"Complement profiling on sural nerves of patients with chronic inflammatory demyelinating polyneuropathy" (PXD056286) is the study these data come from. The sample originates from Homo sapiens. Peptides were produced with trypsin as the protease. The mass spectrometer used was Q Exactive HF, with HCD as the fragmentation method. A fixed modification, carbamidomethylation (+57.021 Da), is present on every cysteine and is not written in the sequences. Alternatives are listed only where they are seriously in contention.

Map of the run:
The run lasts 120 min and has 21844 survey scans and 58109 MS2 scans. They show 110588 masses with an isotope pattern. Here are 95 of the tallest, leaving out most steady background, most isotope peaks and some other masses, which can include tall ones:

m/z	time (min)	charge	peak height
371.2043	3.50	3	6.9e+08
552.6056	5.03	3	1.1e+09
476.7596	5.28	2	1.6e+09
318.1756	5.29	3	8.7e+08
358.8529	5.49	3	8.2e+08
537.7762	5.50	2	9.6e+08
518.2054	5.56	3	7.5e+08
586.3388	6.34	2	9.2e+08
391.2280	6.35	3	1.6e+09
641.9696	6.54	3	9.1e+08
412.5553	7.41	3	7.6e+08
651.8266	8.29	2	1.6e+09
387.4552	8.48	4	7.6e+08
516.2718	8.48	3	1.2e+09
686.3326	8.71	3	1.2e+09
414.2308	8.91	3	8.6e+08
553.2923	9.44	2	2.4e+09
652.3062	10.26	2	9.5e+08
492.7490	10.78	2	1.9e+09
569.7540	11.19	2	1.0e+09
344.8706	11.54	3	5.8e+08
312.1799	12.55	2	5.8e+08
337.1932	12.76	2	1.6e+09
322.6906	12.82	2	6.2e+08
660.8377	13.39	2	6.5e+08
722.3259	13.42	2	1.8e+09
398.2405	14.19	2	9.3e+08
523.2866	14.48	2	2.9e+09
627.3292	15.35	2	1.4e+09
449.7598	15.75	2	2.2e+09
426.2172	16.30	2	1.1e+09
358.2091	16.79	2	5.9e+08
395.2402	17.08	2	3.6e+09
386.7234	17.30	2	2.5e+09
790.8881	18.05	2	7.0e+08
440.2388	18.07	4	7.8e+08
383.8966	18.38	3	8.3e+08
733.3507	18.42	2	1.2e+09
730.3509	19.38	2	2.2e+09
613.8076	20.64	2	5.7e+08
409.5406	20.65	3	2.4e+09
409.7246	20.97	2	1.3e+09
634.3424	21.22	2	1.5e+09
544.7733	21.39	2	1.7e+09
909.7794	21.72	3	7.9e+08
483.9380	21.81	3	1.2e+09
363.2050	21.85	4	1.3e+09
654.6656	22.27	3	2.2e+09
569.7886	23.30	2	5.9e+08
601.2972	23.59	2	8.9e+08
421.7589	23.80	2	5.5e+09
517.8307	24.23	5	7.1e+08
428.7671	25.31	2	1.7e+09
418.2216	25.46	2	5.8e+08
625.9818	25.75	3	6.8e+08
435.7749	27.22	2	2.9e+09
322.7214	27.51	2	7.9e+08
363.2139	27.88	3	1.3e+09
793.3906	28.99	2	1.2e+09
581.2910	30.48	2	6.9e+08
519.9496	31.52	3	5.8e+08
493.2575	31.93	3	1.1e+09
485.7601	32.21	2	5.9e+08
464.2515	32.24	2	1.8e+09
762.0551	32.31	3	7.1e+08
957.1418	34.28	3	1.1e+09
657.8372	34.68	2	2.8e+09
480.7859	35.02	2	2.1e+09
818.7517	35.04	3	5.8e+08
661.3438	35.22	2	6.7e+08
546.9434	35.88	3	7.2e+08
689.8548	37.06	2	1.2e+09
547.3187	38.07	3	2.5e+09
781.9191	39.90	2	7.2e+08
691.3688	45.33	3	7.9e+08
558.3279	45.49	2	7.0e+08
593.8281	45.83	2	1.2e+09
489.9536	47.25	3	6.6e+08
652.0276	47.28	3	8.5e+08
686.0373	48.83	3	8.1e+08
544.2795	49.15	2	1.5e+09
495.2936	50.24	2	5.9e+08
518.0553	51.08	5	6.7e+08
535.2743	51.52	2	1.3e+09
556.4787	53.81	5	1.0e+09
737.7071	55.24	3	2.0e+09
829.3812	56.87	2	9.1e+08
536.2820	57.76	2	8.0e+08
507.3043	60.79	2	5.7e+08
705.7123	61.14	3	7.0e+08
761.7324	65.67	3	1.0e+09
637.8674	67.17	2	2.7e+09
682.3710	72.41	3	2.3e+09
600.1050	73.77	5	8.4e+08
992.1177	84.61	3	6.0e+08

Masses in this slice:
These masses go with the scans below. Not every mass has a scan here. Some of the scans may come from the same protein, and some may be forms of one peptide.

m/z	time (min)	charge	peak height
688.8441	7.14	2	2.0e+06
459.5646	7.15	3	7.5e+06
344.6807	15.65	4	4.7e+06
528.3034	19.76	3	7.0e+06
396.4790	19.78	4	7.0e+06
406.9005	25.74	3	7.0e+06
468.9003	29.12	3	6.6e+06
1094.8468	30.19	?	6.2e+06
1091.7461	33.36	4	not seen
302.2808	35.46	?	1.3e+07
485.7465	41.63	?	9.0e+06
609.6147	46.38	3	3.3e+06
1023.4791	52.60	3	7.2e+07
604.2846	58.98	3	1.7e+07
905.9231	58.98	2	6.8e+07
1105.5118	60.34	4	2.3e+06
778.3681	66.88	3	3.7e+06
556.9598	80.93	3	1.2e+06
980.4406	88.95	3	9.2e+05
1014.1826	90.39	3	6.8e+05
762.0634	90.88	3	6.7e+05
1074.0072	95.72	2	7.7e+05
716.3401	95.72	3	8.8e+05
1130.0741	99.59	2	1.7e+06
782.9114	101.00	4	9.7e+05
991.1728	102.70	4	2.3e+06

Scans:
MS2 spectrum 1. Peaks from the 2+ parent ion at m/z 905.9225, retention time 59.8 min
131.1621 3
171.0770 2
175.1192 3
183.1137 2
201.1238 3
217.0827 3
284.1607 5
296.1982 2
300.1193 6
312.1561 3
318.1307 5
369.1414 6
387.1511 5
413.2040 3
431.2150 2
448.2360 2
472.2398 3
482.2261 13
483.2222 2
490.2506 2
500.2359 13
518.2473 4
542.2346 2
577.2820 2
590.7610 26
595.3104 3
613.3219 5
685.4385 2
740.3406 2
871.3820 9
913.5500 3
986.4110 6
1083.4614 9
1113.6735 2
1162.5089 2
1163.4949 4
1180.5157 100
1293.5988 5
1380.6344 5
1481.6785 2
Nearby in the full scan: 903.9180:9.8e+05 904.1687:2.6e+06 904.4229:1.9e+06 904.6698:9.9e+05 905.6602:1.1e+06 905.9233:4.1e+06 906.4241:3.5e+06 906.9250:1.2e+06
Ions assigned:
175.1192 y1 +R
448.2360 y3 +CL
577.2820 y4 +E
740.3406 y5 +Y
871.3820 y6 +M
986.4110 y7 +D
1083.4614 y8 +P
542.2346 y8 2+
1180.5157 y9 +P
590.7610 y9 2+
1293.5988 y10 +L
1380.6344 y11 +S
1481.6785 y12 +T
201.1238 b2 +IS
431.2150 b4 +ET
518.2473 b5 +S
1162.5089 y9-H2O
1163.4949 y9-NH3
183.1137 b2-H2O
312.1561 b3-H2O
413.2040 b4-H2O
500.2359 b5-H2O
613.3219 b6-H2O
490.2506 a5
217.0827 int SE
300.1193 int SET-H2O
318.1307 int SET
Proposed sequence: ISETSLPPDMYECLR [confident]
Source protein: Lumican (LUM, P51884)

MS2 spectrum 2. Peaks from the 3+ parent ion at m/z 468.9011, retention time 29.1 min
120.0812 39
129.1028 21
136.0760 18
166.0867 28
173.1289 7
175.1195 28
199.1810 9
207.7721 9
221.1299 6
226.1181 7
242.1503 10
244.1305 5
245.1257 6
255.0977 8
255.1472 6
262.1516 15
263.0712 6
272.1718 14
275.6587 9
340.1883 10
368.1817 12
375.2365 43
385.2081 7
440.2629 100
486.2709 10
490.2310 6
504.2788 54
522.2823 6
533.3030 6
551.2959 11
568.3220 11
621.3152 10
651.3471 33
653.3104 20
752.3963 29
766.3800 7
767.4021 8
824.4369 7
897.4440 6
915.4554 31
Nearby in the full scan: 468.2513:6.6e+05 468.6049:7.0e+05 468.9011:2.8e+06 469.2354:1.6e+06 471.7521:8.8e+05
Ions assigned:
175.1195 y1 +R
262.1516 y2 +S
375.2365 y3 +L
504.2788 y4 +E
651.3471 y5 +F
752.3963 y6 +T
915.4554 y7 +Y
522.2823 y8 2+ +K
653.3104 y10 2+ +M(+15.99)D
490.2310 b4
245.1257 y2-NH3
486.2709 y4-H2O
244.1305 y4-NH3 2+
897.4440 y7-H2O
621.3152 y10-CH4SO 2+
263.0712 int M(+15.99)D
120.0812 imm F
136.0760 imm Y
Proposed sequence: VM(+15.99)DKYTFELSR [confident]
Source protein: Vitamin D-binding protein (GC, P02774)

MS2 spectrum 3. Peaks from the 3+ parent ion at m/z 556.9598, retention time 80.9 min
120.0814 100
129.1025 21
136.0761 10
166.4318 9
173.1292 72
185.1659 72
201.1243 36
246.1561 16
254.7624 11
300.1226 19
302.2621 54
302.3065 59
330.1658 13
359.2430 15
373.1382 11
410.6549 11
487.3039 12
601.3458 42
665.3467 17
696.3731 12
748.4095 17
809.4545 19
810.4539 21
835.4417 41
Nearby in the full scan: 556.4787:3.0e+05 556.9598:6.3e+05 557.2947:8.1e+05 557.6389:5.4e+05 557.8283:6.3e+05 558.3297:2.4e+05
Ions assigned:
246.1561 y2 +AR
359.2430 y3 +I
487.3039 y4 +Q
601.3458 y5 +N
748.4095 y6 +F
835.4417 y7 +S
201.1243 b2 +SL
330.1658 b3 +E
173.1292 a2
120.0814 imm F
136.0761 imm Y
Proposed sequence: SLEYLDLSFNQIAR [confident]
Source protein: Lumican (LUM, P51884)

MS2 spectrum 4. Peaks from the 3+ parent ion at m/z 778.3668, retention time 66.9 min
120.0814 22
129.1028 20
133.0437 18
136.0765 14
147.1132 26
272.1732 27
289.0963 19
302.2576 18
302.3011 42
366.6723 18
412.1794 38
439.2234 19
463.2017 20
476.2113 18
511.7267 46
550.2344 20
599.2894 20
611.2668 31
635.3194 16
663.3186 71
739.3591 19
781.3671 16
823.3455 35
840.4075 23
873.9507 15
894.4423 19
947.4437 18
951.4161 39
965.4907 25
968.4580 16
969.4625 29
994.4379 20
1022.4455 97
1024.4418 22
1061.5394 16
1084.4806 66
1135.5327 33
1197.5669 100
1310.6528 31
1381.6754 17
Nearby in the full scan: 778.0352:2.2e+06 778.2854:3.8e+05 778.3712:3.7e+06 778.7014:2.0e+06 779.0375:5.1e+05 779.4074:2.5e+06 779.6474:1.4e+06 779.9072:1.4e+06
Ions assigned:
147.1132 y1 +K
439.2234 y3 +YE
611.2668 y5 +GD
739.3591 y6 +K
840.4075 y7 +T
969.4625 y8 +E
1084.4806 y9 +D
1197.5669 y10 +L
599.2894 y10 2+
1310.6528 y11 +I
1381.6754 y12 +A
129.1028 y1-H2O
463.2017 b4-H2O
550.2344 b5-H2O
663.3186 b6-H2O
823.3455 b7-H2O
133.0437 imm C(cam)
136.0765 imm Y
Proposed sequence: M(+15.99)YGISLCQ(-17.03)AILDETKGDYEK [leaning]
Source protein: Annexin A1 (ANXA1, P04083), if the peptide is right

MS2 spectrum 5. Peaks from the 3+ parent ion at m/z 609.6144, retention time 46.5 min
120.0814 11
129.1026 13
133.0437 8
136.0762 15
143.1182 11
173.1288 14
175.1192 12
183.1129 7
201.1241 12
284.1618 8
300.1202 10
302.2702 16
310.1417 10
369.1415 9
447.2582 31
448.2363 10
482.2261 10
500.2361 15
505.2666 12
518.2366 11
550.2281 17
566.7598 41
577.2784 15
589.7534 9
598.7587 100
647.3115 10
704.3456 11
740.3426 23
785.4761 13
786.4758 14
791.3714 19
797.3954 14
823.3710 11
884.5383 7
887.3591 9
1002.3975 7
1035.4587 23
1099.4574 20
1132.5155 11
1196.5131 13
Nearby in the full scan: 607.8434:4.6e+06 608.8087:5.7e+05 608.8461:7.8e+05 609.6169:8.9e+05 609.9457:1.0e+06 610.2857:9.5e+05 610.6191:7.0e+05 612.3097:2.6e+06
Against scan 1, the neutral mass is about 15.99 Da heavier. Shared peaks include that scan's b2, y1, y3, y4 and y5. Shifted by that mass, divided by the ion's charge: that scan's y7 to 1002.3975, y8 to 1099.4574, y8 2+ to 550.2281, y9 to 1196.5131, y9 2+ to 598.7587.
Ions assigned:
175.1192 y1 +R
448.2363 y3 +CL
577.2784 y4 +E
740.3426 y5 +Y
1002.3975 y7 +DM(+15.99)
1099.4574 y8 +P
550.2281 y8 2+
1196.5131 y9 +P
598.7587 y9 2+
201.1241 b2 +IS
1035.4587 y8-CH4SO
518.2366 y8-CH4SO 2+
1132.5155 y9-CH4SO
566.7598 y9-CH4SO 2+
589.7534 y9-H2O 2+
183.1129 b2-H2O
500.2361 b5-H2O
173.1288 a2
310.1417 int PPD
133.0437 imm C(cam)
136.0762 imm Y
Proposed sequence: ISETSLPPDM(+15.99)YECLR [confident]
Source protein: Lumican (LUM, P51884)

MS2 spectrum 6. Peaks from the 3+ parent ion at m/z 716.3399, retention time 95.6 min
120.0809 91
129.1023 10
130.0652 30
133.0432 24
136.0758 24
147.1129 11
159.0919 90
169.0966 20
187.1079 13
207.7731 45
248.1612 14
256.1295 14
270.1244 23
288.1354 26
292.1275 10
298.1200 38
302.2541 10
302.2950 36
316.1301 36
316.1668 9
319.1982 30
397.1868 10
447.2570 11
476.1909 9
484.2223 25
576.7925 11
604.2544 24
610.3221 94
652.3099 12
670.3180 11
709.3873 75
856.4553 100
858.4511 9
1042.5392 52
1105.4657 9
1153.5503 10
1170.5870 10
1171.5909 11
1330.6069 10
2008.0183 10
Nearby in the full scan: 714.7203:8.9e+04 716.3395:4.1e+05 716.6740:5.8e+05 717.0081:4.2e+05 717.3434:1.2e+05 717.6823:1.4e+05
Ions assigned:
147.1129 y1 +K
248.1612 y2 +T
319.1982 y3 +A
447.2570 y4 +Q
610.3221 y5 +Y
709.3873 y6 +V
856.4553 y7 +F
1042.5392 y8 +W
1170.5870 y9 +Q
1330.6069 y10 +C
316.1301 b2 +EW
670.3180 b6
1105.4657 b9 +FCQ
129.1023 y1-H2O
1153.5503 y9-NH3
576.7925 y9-H2O 2+
298.1200 b2-H2O
397.1868 b3-H2O
484.2223 b4-H2O
652.3099 b6-H2O
288.1354 a2
169.0966 int PA
187.1079 int VS
256.1295 int SPA
292.1275 int YQ
316.1668 int PAF
604.2544 int PAFCQ
120.0809 imm F
133.0432 imm C(cam)
136.0758 imm Y
159.0919 imm W
1171.5909 y9 13C
Proposed sequence: EWVSPAFCQWFVYQATK [confident]
Source protein: Mast cell carboxypeptidase A (CPA3, P15088)

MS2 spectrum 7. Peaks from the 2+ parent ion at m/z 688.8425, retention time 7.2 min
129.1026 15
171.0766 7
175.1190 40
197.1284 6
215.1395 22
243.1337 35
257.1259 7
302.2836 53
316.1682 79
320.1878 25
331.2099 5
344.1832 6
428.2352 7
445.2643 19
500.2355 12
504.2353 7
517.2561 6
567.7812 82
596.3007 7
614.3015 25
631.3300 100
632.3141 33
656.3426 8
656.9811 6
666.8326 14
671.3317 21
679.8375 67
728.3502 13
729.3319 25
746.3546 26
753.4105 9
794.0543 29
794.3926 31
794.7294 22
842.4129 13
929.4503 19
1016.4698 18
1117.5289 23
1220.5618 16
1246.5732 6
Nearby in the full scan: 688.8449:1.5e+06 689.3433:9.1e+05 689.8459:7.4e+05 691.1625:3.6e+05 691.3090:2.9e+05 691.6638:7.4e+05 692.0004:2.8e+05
Ions assigned:
175.1190 y1 +R
445.2643 y3 +NR
517.2561 y9 2+
567.7812 y10 2+ +T
243.1337 b2 +IE
344.1832 b3 +T
631.3300 b6 +SSL
746.3546 b7 +D
428.2352 y3-NH3
614.3015 y5-NH3
729.3319 y6-NH3
842.4129 y7-NH3
929.4503 y8-NH3
1016.4698 y9-NH3
1117.5289 y10-NH3
1246.5732 y11-NH3
500.2355 b5-H2O
728.3502 b7-H2O
215.1395 a2
679.8375 p-H2O 2+
Proposed sequence: IETSSLDGENRR [confident]
Source protein: Nidogen-2 (NID2, Q14112)

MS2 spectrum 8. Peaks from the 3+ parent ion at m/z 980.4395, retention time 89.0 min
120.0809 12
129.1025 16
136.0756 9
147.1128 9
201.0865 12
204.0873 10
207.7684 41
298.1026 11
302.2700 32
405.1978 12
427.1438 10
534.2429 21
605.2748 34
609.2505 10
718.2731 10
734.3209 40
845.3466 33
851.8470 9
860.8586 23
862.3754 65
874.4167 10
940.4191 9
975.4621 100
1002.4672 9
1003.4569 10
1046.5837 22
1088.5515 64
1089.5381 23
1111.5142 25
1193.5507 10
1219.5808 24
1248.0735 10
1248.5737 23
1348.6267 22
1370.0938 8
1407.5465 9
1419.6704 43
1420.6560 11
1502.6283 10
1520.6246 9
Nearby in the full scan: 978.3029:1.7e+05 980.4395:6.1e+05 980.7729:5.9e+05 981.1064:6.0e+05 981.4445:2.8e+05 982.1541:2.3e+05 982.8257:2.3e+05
Ions assigned:
147.1128 y1 +K
405.1978 y3 +EE
534.2429 y4 +E
605.2748 y5 +A
734.3209 y6 +E
862.3754 y7 +Q
975.4621 y8 +L
1088.5515 y9 +L
1219.5808 y10 +M
1348.6267 y11 +E
1419.6704 y12 +A
1111.5142 y19 2+
1248.0735 y21 2+ +CI
1370.0938 y23 2+ +DE
201.0865 b2 +EA
718.2731 b6
1407.5465 b12
1520.6246 b13 +L
860.8586 b15 2+ +AE
129.1025 y1-H2O
845.3466 y7-NH3
298.1026 b3-H2O
427.1438 b4-H2O
1502.6283 b13-H2O
851.8470 b15-H2O 2+
1248.5737 y21 2+ 13C
Proposed sequence: EADECIESEDKTLAEMLLQEAEEEK [confident]
Source protein: Olfactomedin-like protein 1 (OLFML1, Q6UWY5)

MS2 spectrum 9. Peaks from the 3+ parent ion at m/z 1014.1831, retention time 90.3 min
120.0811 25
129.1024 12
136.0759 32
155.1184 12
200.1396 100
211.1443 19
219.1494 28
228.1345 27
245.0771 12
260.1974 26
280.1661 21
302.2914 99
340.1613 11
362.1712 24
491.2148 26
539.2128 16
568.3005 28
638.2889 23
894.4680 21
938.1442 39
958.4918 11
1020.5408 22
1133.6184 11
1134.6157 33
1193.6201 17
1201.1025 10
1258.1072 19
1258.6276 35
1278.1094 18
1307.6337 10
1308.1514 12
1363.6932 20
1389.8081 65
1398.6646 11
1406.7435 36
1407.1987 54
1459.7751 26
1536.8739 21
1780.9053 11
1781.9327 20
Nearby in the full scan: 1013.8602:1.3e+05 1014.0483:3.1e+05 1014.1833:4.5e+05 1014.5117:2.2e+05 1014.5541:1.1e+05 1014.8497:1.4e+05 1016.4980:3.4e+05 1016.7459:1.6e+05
Ions assigned:
260.1974 y2 +IK
1134.6157 y9
958.4918 y15 2+
1201.1025 y19 2+
1308.1514 y21 2+ +VN(+0.98)
1407.1987 y23 2+ +PT
228.1345 b2 +NI
129.1024 y1-H2O
200.1396 a2
120.0811 imm F
136.0759 imm Y
Proposed sequence: NIPTVN(+0.98)ENLENYYLEVNQLEKFDIK [leaning]; NIPTVNEN(+0.98)LENYYLEVNQLEKFDIK [doubtful]
Source protein: Lumican (LUM, P51884)

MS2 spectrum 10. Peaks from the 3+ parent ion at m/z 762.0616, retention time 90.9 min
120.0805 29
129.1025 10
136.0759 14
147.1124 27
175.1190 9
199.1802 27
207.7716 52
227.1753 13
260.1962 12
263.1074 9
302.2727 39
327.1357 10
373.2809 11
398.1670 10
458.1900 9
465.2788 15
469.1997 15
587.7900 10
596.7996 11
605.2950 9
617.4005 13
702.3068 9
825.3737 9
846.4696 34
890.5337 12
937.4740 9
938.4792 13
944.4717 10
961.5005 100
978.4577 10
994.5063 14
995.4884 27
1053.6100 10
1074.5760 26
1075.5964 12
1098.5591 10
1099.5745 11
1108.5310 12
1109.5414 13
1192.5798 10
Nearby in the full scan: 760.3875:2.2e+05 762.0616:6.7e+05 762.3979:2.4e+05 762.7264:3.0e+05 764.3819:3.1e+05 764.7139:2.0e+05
Ions assigned:
147.1124 y1 +K
260.1962 y2 +I
373.2809 y3 +L
617.4005 y5 +IM
846.4696 y7 +ND
961.5005 y8 +D
1074.5760 y9 +L
227.1753 b2 +II
465.2788 b4 +TH
938.4792 b8
995.4884 b9 +G
1109.5414 b10 +N
129.1025 y1-H2O
944.4717 y8-NH3
978.4577 b9-NH3
1192.5798 b11-H2O
596.7996 b11-H2O 2+
825.3737 b15-H2O 2+
199.1802 a2
458.1900 int LDND
120.0805 imm F
Proposed sequence: IITHPNFN(+0.98)GNTLDNDIMLIK [leaning]; IITHPN(+0.98)FNGNTLDNDIMLIK [doubtful]
Source protein: Trypsin (P00761, Sus scrofa), a common contaminant

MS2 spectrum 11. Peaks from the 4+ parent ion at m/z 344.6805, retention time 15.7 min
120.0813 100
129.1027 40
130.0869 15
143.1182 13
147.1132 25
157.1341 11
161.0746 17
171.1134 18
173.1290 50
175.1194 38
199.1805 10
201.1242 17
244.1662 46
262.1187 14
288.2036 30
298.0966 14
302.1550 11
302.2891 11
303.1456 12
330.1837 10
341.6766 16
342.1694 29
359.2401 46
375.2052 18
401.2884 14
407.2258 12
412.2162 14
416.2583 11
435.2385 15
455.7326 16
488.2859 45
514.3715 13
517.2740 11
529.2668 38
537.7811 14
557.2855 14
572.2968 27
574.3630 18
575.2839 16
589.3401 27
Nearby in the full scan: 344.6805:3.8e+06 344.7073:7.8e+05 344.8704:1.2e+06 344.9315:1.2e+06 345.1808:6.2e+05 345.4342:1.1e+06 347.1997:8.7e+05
Ions assigned:
147.1132 y1 +K
435.2385 y3 +CK
572.2968 y4 +H
407.2258 y6 2+ +IQ
537.7811 y8 2+ +FN
171.1134 b2 +LG
302.1550 b3 +M
129.1027 y1-H2O
130.0869 y1-NH3
342.1694 y5-NH3 2+
455.7326 y7-NH3 2+
529.2668 y8-NH3 2+
143.1182 a2
375.2052 int FNI
120.0813 imm F
Proposed sequence: LGMFNIQHCKK [confident]
Source protein: Alpha-1-antitrypsin (SERPINA1, P01009)

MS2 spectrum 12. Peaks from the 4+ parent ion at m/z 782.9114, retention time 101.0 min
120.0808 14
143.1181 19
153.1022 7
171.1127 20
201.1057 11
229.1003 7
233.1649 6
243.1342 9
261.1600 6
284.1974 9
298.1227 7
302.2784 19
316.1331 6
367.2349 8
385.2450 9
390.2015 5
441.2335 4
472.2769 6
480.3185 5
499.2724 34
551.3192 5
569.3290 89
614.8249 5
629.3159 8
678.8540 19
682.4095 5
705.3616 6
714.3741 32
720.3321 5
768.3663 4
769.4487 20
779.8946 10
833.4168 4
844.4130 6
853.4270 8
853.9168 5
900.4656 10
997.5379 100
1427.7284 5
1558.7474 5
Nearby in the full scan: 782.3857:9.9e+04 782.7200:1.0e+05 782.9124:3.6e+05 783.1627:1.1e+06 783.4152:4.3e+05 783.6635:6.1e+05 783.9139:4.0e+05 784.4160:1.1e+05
Ions assigned:
472.2769 y4
569.3290 y5 +P
682.4095 y6 +I
769.4487 y7 +S
997.5379 y9 +PM
499.2724 y9 2+
171.1127 b2 +AV
284.1974 b3 +L
385.2450 b4 +T
614.8249 b12 2+
678.8540 b14 2+ +AG
1427.7284 b15 +A
714.3741 b15 2+
779.8946 b16 2+ +M
853.4270 b17 2+ +F
551.3192 y5-H2O
153.1022 b2-H2O
367.2349 b4-H2O
480.3185 b5-H2O
705.3616 b15-H2O 2+
143.1181 a2
201.1057 int PM-CO
229.1003 int PM
233.1649 int FL-CO
243.1342 int LE
261.1600 int FL
298.1227 int PMS-H2O
316.1331 int PMS
390.2015 int FLE
120.0808 imm F
Proposed sequence: AVLTIDEKGTEAAGAMFLEAIPMSIPPEVK [fairly confident]
Source protein: Alpha-1-antitrypsin (SERPINA1, P01009)

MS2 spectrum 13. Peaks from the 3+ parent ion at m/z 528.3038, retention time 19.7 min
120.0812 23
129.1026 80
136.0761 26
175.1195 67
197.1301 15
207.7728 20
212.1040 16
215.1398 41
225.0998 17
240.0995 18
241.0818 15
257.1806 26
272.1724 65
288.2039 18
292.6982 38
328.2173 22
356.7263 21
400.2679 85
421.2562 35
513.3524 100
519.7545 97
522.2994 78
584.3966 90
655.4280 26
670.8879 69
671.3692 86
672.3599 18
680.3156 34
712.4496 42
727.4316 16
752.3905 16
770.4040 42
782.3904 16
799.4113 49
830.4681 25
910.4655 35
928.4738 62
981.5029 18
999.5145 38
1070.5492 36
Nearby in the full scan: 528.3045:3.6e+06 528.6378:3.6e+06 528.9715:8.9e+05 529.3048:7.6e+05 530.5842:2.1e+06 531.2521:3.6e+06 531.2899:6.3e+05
Ions assigned:
175.1195 y1 +R
272.1724 y2 +P
400.2679 y3 +K
513.3524 y4 +L
257.1806 y4 2+
292.6982 y5 2+ +A
655.4280 y6 +A
328.2173 y6 2+
712.4496 y7 +G
356.7263 y7 2+
670.8879 y12 2+
727.4316 y13 2+ +L
770.4040 b6
928.4738 b8 +TG
999.5145 b9 +A
1070.5492 b10 +A
752.3905 b6-H2O
910.4655 b8-H2O
981.5029 b9-H2O
215.1398 a2
522.2994 p-H2O 3+
Proposed sequence: ELLREETGAALKPR [confident]
Source protein: Collagen alpha-1(XVIII) chain (COL18A1, P39060)

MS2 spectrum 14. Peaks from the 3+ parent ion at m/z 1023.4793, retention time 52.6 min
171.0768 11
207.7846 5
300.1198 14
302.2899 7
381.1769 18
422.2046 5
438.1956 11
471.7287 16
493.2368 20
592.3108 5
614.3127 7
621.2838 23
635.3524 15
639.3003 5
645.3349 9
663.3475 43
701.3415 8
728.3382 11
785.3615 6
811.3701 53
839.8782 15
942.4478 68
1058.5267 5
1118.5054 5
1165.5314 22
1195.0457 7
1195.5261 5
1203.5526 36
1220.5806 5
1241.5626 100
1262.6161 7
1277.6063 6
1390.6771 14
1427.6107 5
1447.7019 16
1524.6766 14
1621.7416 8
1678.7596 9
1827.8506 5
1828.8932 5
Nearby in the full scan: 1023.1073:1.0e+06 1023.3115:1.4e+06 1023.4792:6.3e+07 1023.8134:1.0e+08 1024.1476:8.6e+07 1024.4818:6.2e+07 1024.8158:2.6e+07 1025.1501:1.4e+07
Ions assigned: no assignments
Proposed sequence: unassigned

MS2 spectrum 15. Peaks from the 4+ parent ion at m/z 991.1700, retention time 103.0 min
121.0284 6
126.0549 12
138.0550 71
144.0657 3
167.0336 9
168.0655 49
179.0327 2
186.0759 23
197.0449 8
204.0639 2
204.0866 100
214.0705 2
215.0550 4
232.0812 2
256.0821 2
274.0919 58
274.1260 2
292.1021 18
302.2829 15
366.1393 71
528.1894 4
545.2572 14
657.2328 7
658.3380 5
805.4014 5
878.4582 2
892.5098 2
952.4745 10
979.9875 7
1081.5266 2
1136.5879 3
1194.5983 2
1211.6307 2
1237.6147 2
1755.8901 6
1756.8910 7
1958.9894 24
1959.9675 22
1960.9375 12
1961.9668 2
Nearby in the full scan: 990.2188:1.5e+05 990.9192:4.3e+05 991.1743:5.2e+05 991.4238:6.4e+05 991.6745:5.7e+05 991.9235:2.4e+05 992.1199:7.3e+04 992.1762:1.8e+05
Ions assigned:
545.2572 y5
658.3380 y6 +L
805.4014 y7 +F
952.4745 y8 +F
1136.5879 y10 +AI
1211.6307 b11
1081.5266 b10-NH3
1194.5983 b11-NH3
138.0550 HexNAc fragment oxonium
144.0657 HexNAc fragment oxonium
168.0655 HexNAc-2H2O oxonium
186.0759 HexNAc-H2O oxonium
204.0866 HexNAc oxonium
274.0919 NeuAc-H2O oxonium
292.1021 NeuAc oxonium
366.1393 HexHexNAc oxonium
528.1894 Hex2HexNAc oxonium
657.2328 HexHexNAcNeuAc oxonium
878.4582 Y0 2+
979.9875 Y1 2+
1755.8901 Y0
1958.9894 Y1
1756.8910 Y0 13C
Proposed sequence: YLGN(+2204.77)ATAIFFLPDEGK isolated at M+1 [fairly confident]
Source protein: Alpha-1-antitrypsin (SERPINA1, P01009)

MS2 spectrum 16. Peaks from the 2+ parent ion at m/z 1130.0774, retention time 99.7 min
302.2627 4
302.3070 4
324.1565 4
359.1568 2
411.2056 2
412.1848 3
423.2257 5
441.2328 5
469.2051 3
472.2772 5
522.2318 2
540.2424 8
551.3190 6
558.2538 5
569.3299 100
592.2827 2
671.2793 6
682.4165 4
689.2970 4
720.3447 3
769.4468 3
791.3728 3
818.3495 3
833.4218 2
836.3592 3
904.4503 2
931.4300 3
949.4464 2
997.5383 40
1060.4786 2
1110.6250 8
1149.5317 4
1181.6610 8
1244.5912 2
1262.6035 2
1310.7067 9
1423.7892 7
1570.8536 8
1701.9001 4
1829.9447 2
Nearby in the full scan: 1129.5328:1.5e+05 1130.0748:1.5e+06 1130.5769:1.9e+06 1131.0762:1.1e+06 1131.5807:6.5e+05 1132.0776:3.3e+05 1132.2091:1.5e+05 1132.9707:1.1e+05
Against scan 12, the neutral mass is about 869.48 Da lighter. The peaks in common include that scan's y4, y5, y6, y7 and y9. Shifted by that mass: that scan's b15 to 558.2538 (b7 here).
Ions assigned:
472.2772 y4
569.3299 y5 +P
682.4165 y6 +I
769.4468 y7 +S
997.5383 y9 +PM
1110.6250 y10 +I
1181.6610 y11 +A
1310.7067 y12 +E
1423.7892 y13 +L
1570.8536 y14 +F
1701.9001 y15 +M
1829.9447 y17 +GA
359.1568 b4
558.2538 b7 +AGA
689.2970 b8 +M
836.3592 b9 +F
949.4464 b10 +L
1149.5317 b12 +EA
1262.6035 b13 +I
551.3190 y5-H2O
412.1848 b5-H2O
469.2051 b6-H2O
540.2424 b7-H2O
671.2793 b8-H2O
818.3495 b9-H2O
931.4300 b10-H2O
1060.4786 b11-H2O
1244.5912 b13-H2O
324.1565 int PPE
423.2257 int PPEV
Proposed sequence: GTEAAGAMFLEAIPMSIPPEVK [confident]
Source protein: Alpha-1-antitrypsin (SERPINA1, P01009)

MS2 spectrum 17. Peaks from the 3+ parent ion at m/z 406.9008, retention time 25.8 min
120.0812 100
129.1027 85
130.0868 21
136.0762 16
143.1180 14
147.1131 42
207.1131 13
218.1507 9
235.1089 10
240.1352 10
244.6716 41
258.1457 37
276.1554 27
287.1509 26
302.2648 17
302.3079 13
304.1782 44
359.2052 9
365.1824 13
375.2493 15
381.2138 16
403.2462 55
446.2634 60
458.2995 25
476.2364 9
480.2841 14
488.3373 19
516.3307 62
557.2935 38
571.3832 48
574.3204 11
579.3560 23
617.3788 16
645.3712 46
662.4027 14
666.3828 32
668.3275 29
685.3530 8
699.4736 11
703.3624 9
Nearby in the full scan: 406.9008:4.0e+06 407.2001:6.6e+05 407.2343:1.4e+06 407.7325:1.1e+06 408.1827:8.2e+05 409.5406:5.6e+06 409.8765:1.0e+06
Ions assigned:
147.1131 y1 +K
276.1554 y2 +E
446.2634 y4 +GL
574.3204 y5 +Q
703.3624 y6 +E
304.1782 b2 +FR
403.2462 b3 +V
516.3307 b4 +L
645.3712 b5 +E
129.1027 y1-H2O
130.0868 y1-NH3
258.1457 y2-H2O
557.2935 y5-NH3
685.3530 y6-H2O
287.1509 b2-NH3
375.2493 a3
488.3373 a4
617.3788 a5
120.0812 imm F
Proposed sequence: FRVLEQGLEK [confident]
Source protein: Olfactomedin-like protein 1 (OLFML1, Q6UWY5)

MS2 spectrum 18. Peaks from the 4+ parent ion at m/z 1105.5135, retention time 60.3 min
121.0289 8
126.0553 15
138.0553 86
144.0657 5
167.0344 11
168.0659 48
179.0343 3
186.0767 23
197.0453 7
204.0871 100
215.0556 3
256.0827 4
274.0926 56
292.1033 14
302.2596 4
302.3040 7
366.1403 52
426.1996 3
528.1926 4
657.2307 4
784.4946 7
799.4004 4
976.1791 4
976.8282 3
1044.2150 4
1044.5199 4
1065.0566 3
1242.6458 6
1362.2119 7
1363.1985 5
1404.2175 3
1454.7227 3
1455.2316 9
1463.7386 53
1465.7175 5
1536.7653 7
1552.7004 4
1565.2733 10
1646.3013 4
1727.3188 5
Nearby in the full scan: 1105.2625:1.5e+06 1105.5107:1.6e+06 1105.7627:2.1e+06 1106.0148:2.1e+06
Ions assigned: no assignments
Proposed sequence: unidentified

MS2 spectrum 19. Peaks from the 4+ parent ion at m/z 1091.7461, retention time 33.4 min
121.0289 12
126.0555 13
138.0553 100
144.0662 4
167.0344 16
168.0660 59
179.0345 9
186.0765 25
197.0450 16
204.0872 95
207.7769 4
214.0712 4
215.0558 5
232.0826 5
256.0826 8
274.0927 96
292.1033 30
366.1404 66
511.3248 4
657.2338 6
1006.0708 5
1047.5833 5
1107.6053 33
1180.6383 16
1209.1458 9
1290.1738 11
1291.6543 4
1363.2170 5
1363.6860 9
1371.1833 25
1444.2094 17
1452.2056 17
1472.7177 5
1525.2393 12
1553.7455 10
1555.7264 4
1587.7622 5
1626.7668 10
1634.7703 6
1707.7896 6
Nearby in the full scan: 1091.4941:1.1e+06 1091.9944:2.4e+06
Ions assigned: no assignments
Proposed sequence: no peptide assigned

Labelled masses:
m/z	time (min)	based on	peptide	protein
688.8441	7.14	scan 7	IETSSLDGENRR	NID2
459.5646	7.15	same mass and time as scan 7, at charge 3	IETSSLDGENRR	NID2
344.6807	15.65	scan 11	LGMFNIQHCKK	SERPINA1
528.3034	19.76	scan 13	ELLREETGAALKPR	COL18A1
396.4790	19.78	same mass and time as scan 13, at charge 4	ELLREETGAALKPR	COL18A1
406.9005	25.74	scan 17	FRVLEQGLEK	OLFML1
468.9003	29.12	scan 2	VM(+15.99)DKYTFELSR	GC
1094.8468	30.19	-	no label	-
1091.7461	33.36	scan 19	no label	-
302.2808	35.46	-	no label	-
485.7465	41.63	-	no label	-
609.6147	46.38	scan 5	ISETSLPPDM(+15.99)YECLR	LUM
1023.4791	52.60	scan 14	no label	-
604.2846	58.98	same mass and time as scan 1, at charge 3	ISETSLPPDMYECLR	LUM
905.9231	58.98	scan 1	ISETSLPPDMYECLR	LUM
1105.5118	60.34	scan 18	no label	-
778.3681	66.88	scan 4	M(+15.99)YGISLCQ(-17.03)AILDETKGDYEK (uncertain)	ANXA1, if the peptide is right
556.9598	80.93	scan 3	SLEYLDLSFNQIAR	LUM
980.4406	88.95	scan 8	EADECIESEDKTLAEMLLQEAEEEK	OLFML1
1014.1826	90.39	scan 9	NIPTVN(+0.98)ENLENYYLEVNQLEKFDIK (site uncertain)	LUM
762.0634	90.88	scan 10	IITHPNFN(+0.98)GNTLDNDIMLIK (site uncertain)	Trypsin (P00761) of Sus scrofa, a contaminant
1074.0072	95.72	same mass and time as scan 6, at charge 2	EWVSPAFCQWFVYQATK	CPA3
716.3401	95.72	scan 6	EWVSPAFCQWFVYQATK	CPA3
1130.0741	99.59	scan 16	GTEAAGAMFLEAIPMSIPPEVK	SERPINA1
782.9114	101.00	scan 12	AVLTIDEKGTEAAGAMFLEAIPMSIPPEVK	SERPINA1
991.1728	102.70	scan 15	YLGN(+2204.77)ATAIFFLPDEGK isolated at M+1	SERPINA1

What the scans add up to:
- Scans 1, 3, 5 and 9: 3 peptides of Lumican (LUM, P51884). These scans cover residues 185-198, 268-292 and 316-330 of its 338 residues.
- Scans 8 and 17: 2 peptides of Olfactomedin-like protein 1 (OLFML1, Q6UWY5). These scans cover residues 39-48 and 107-131 of its 402 residues.
- Scans 11, 12, 15 and 16: 4 peptides of Alpha-1-antitrypsin (SERPINA1, P01009). These scans cover residues 248-258, 268-283 and 360-389 of its 418 residues.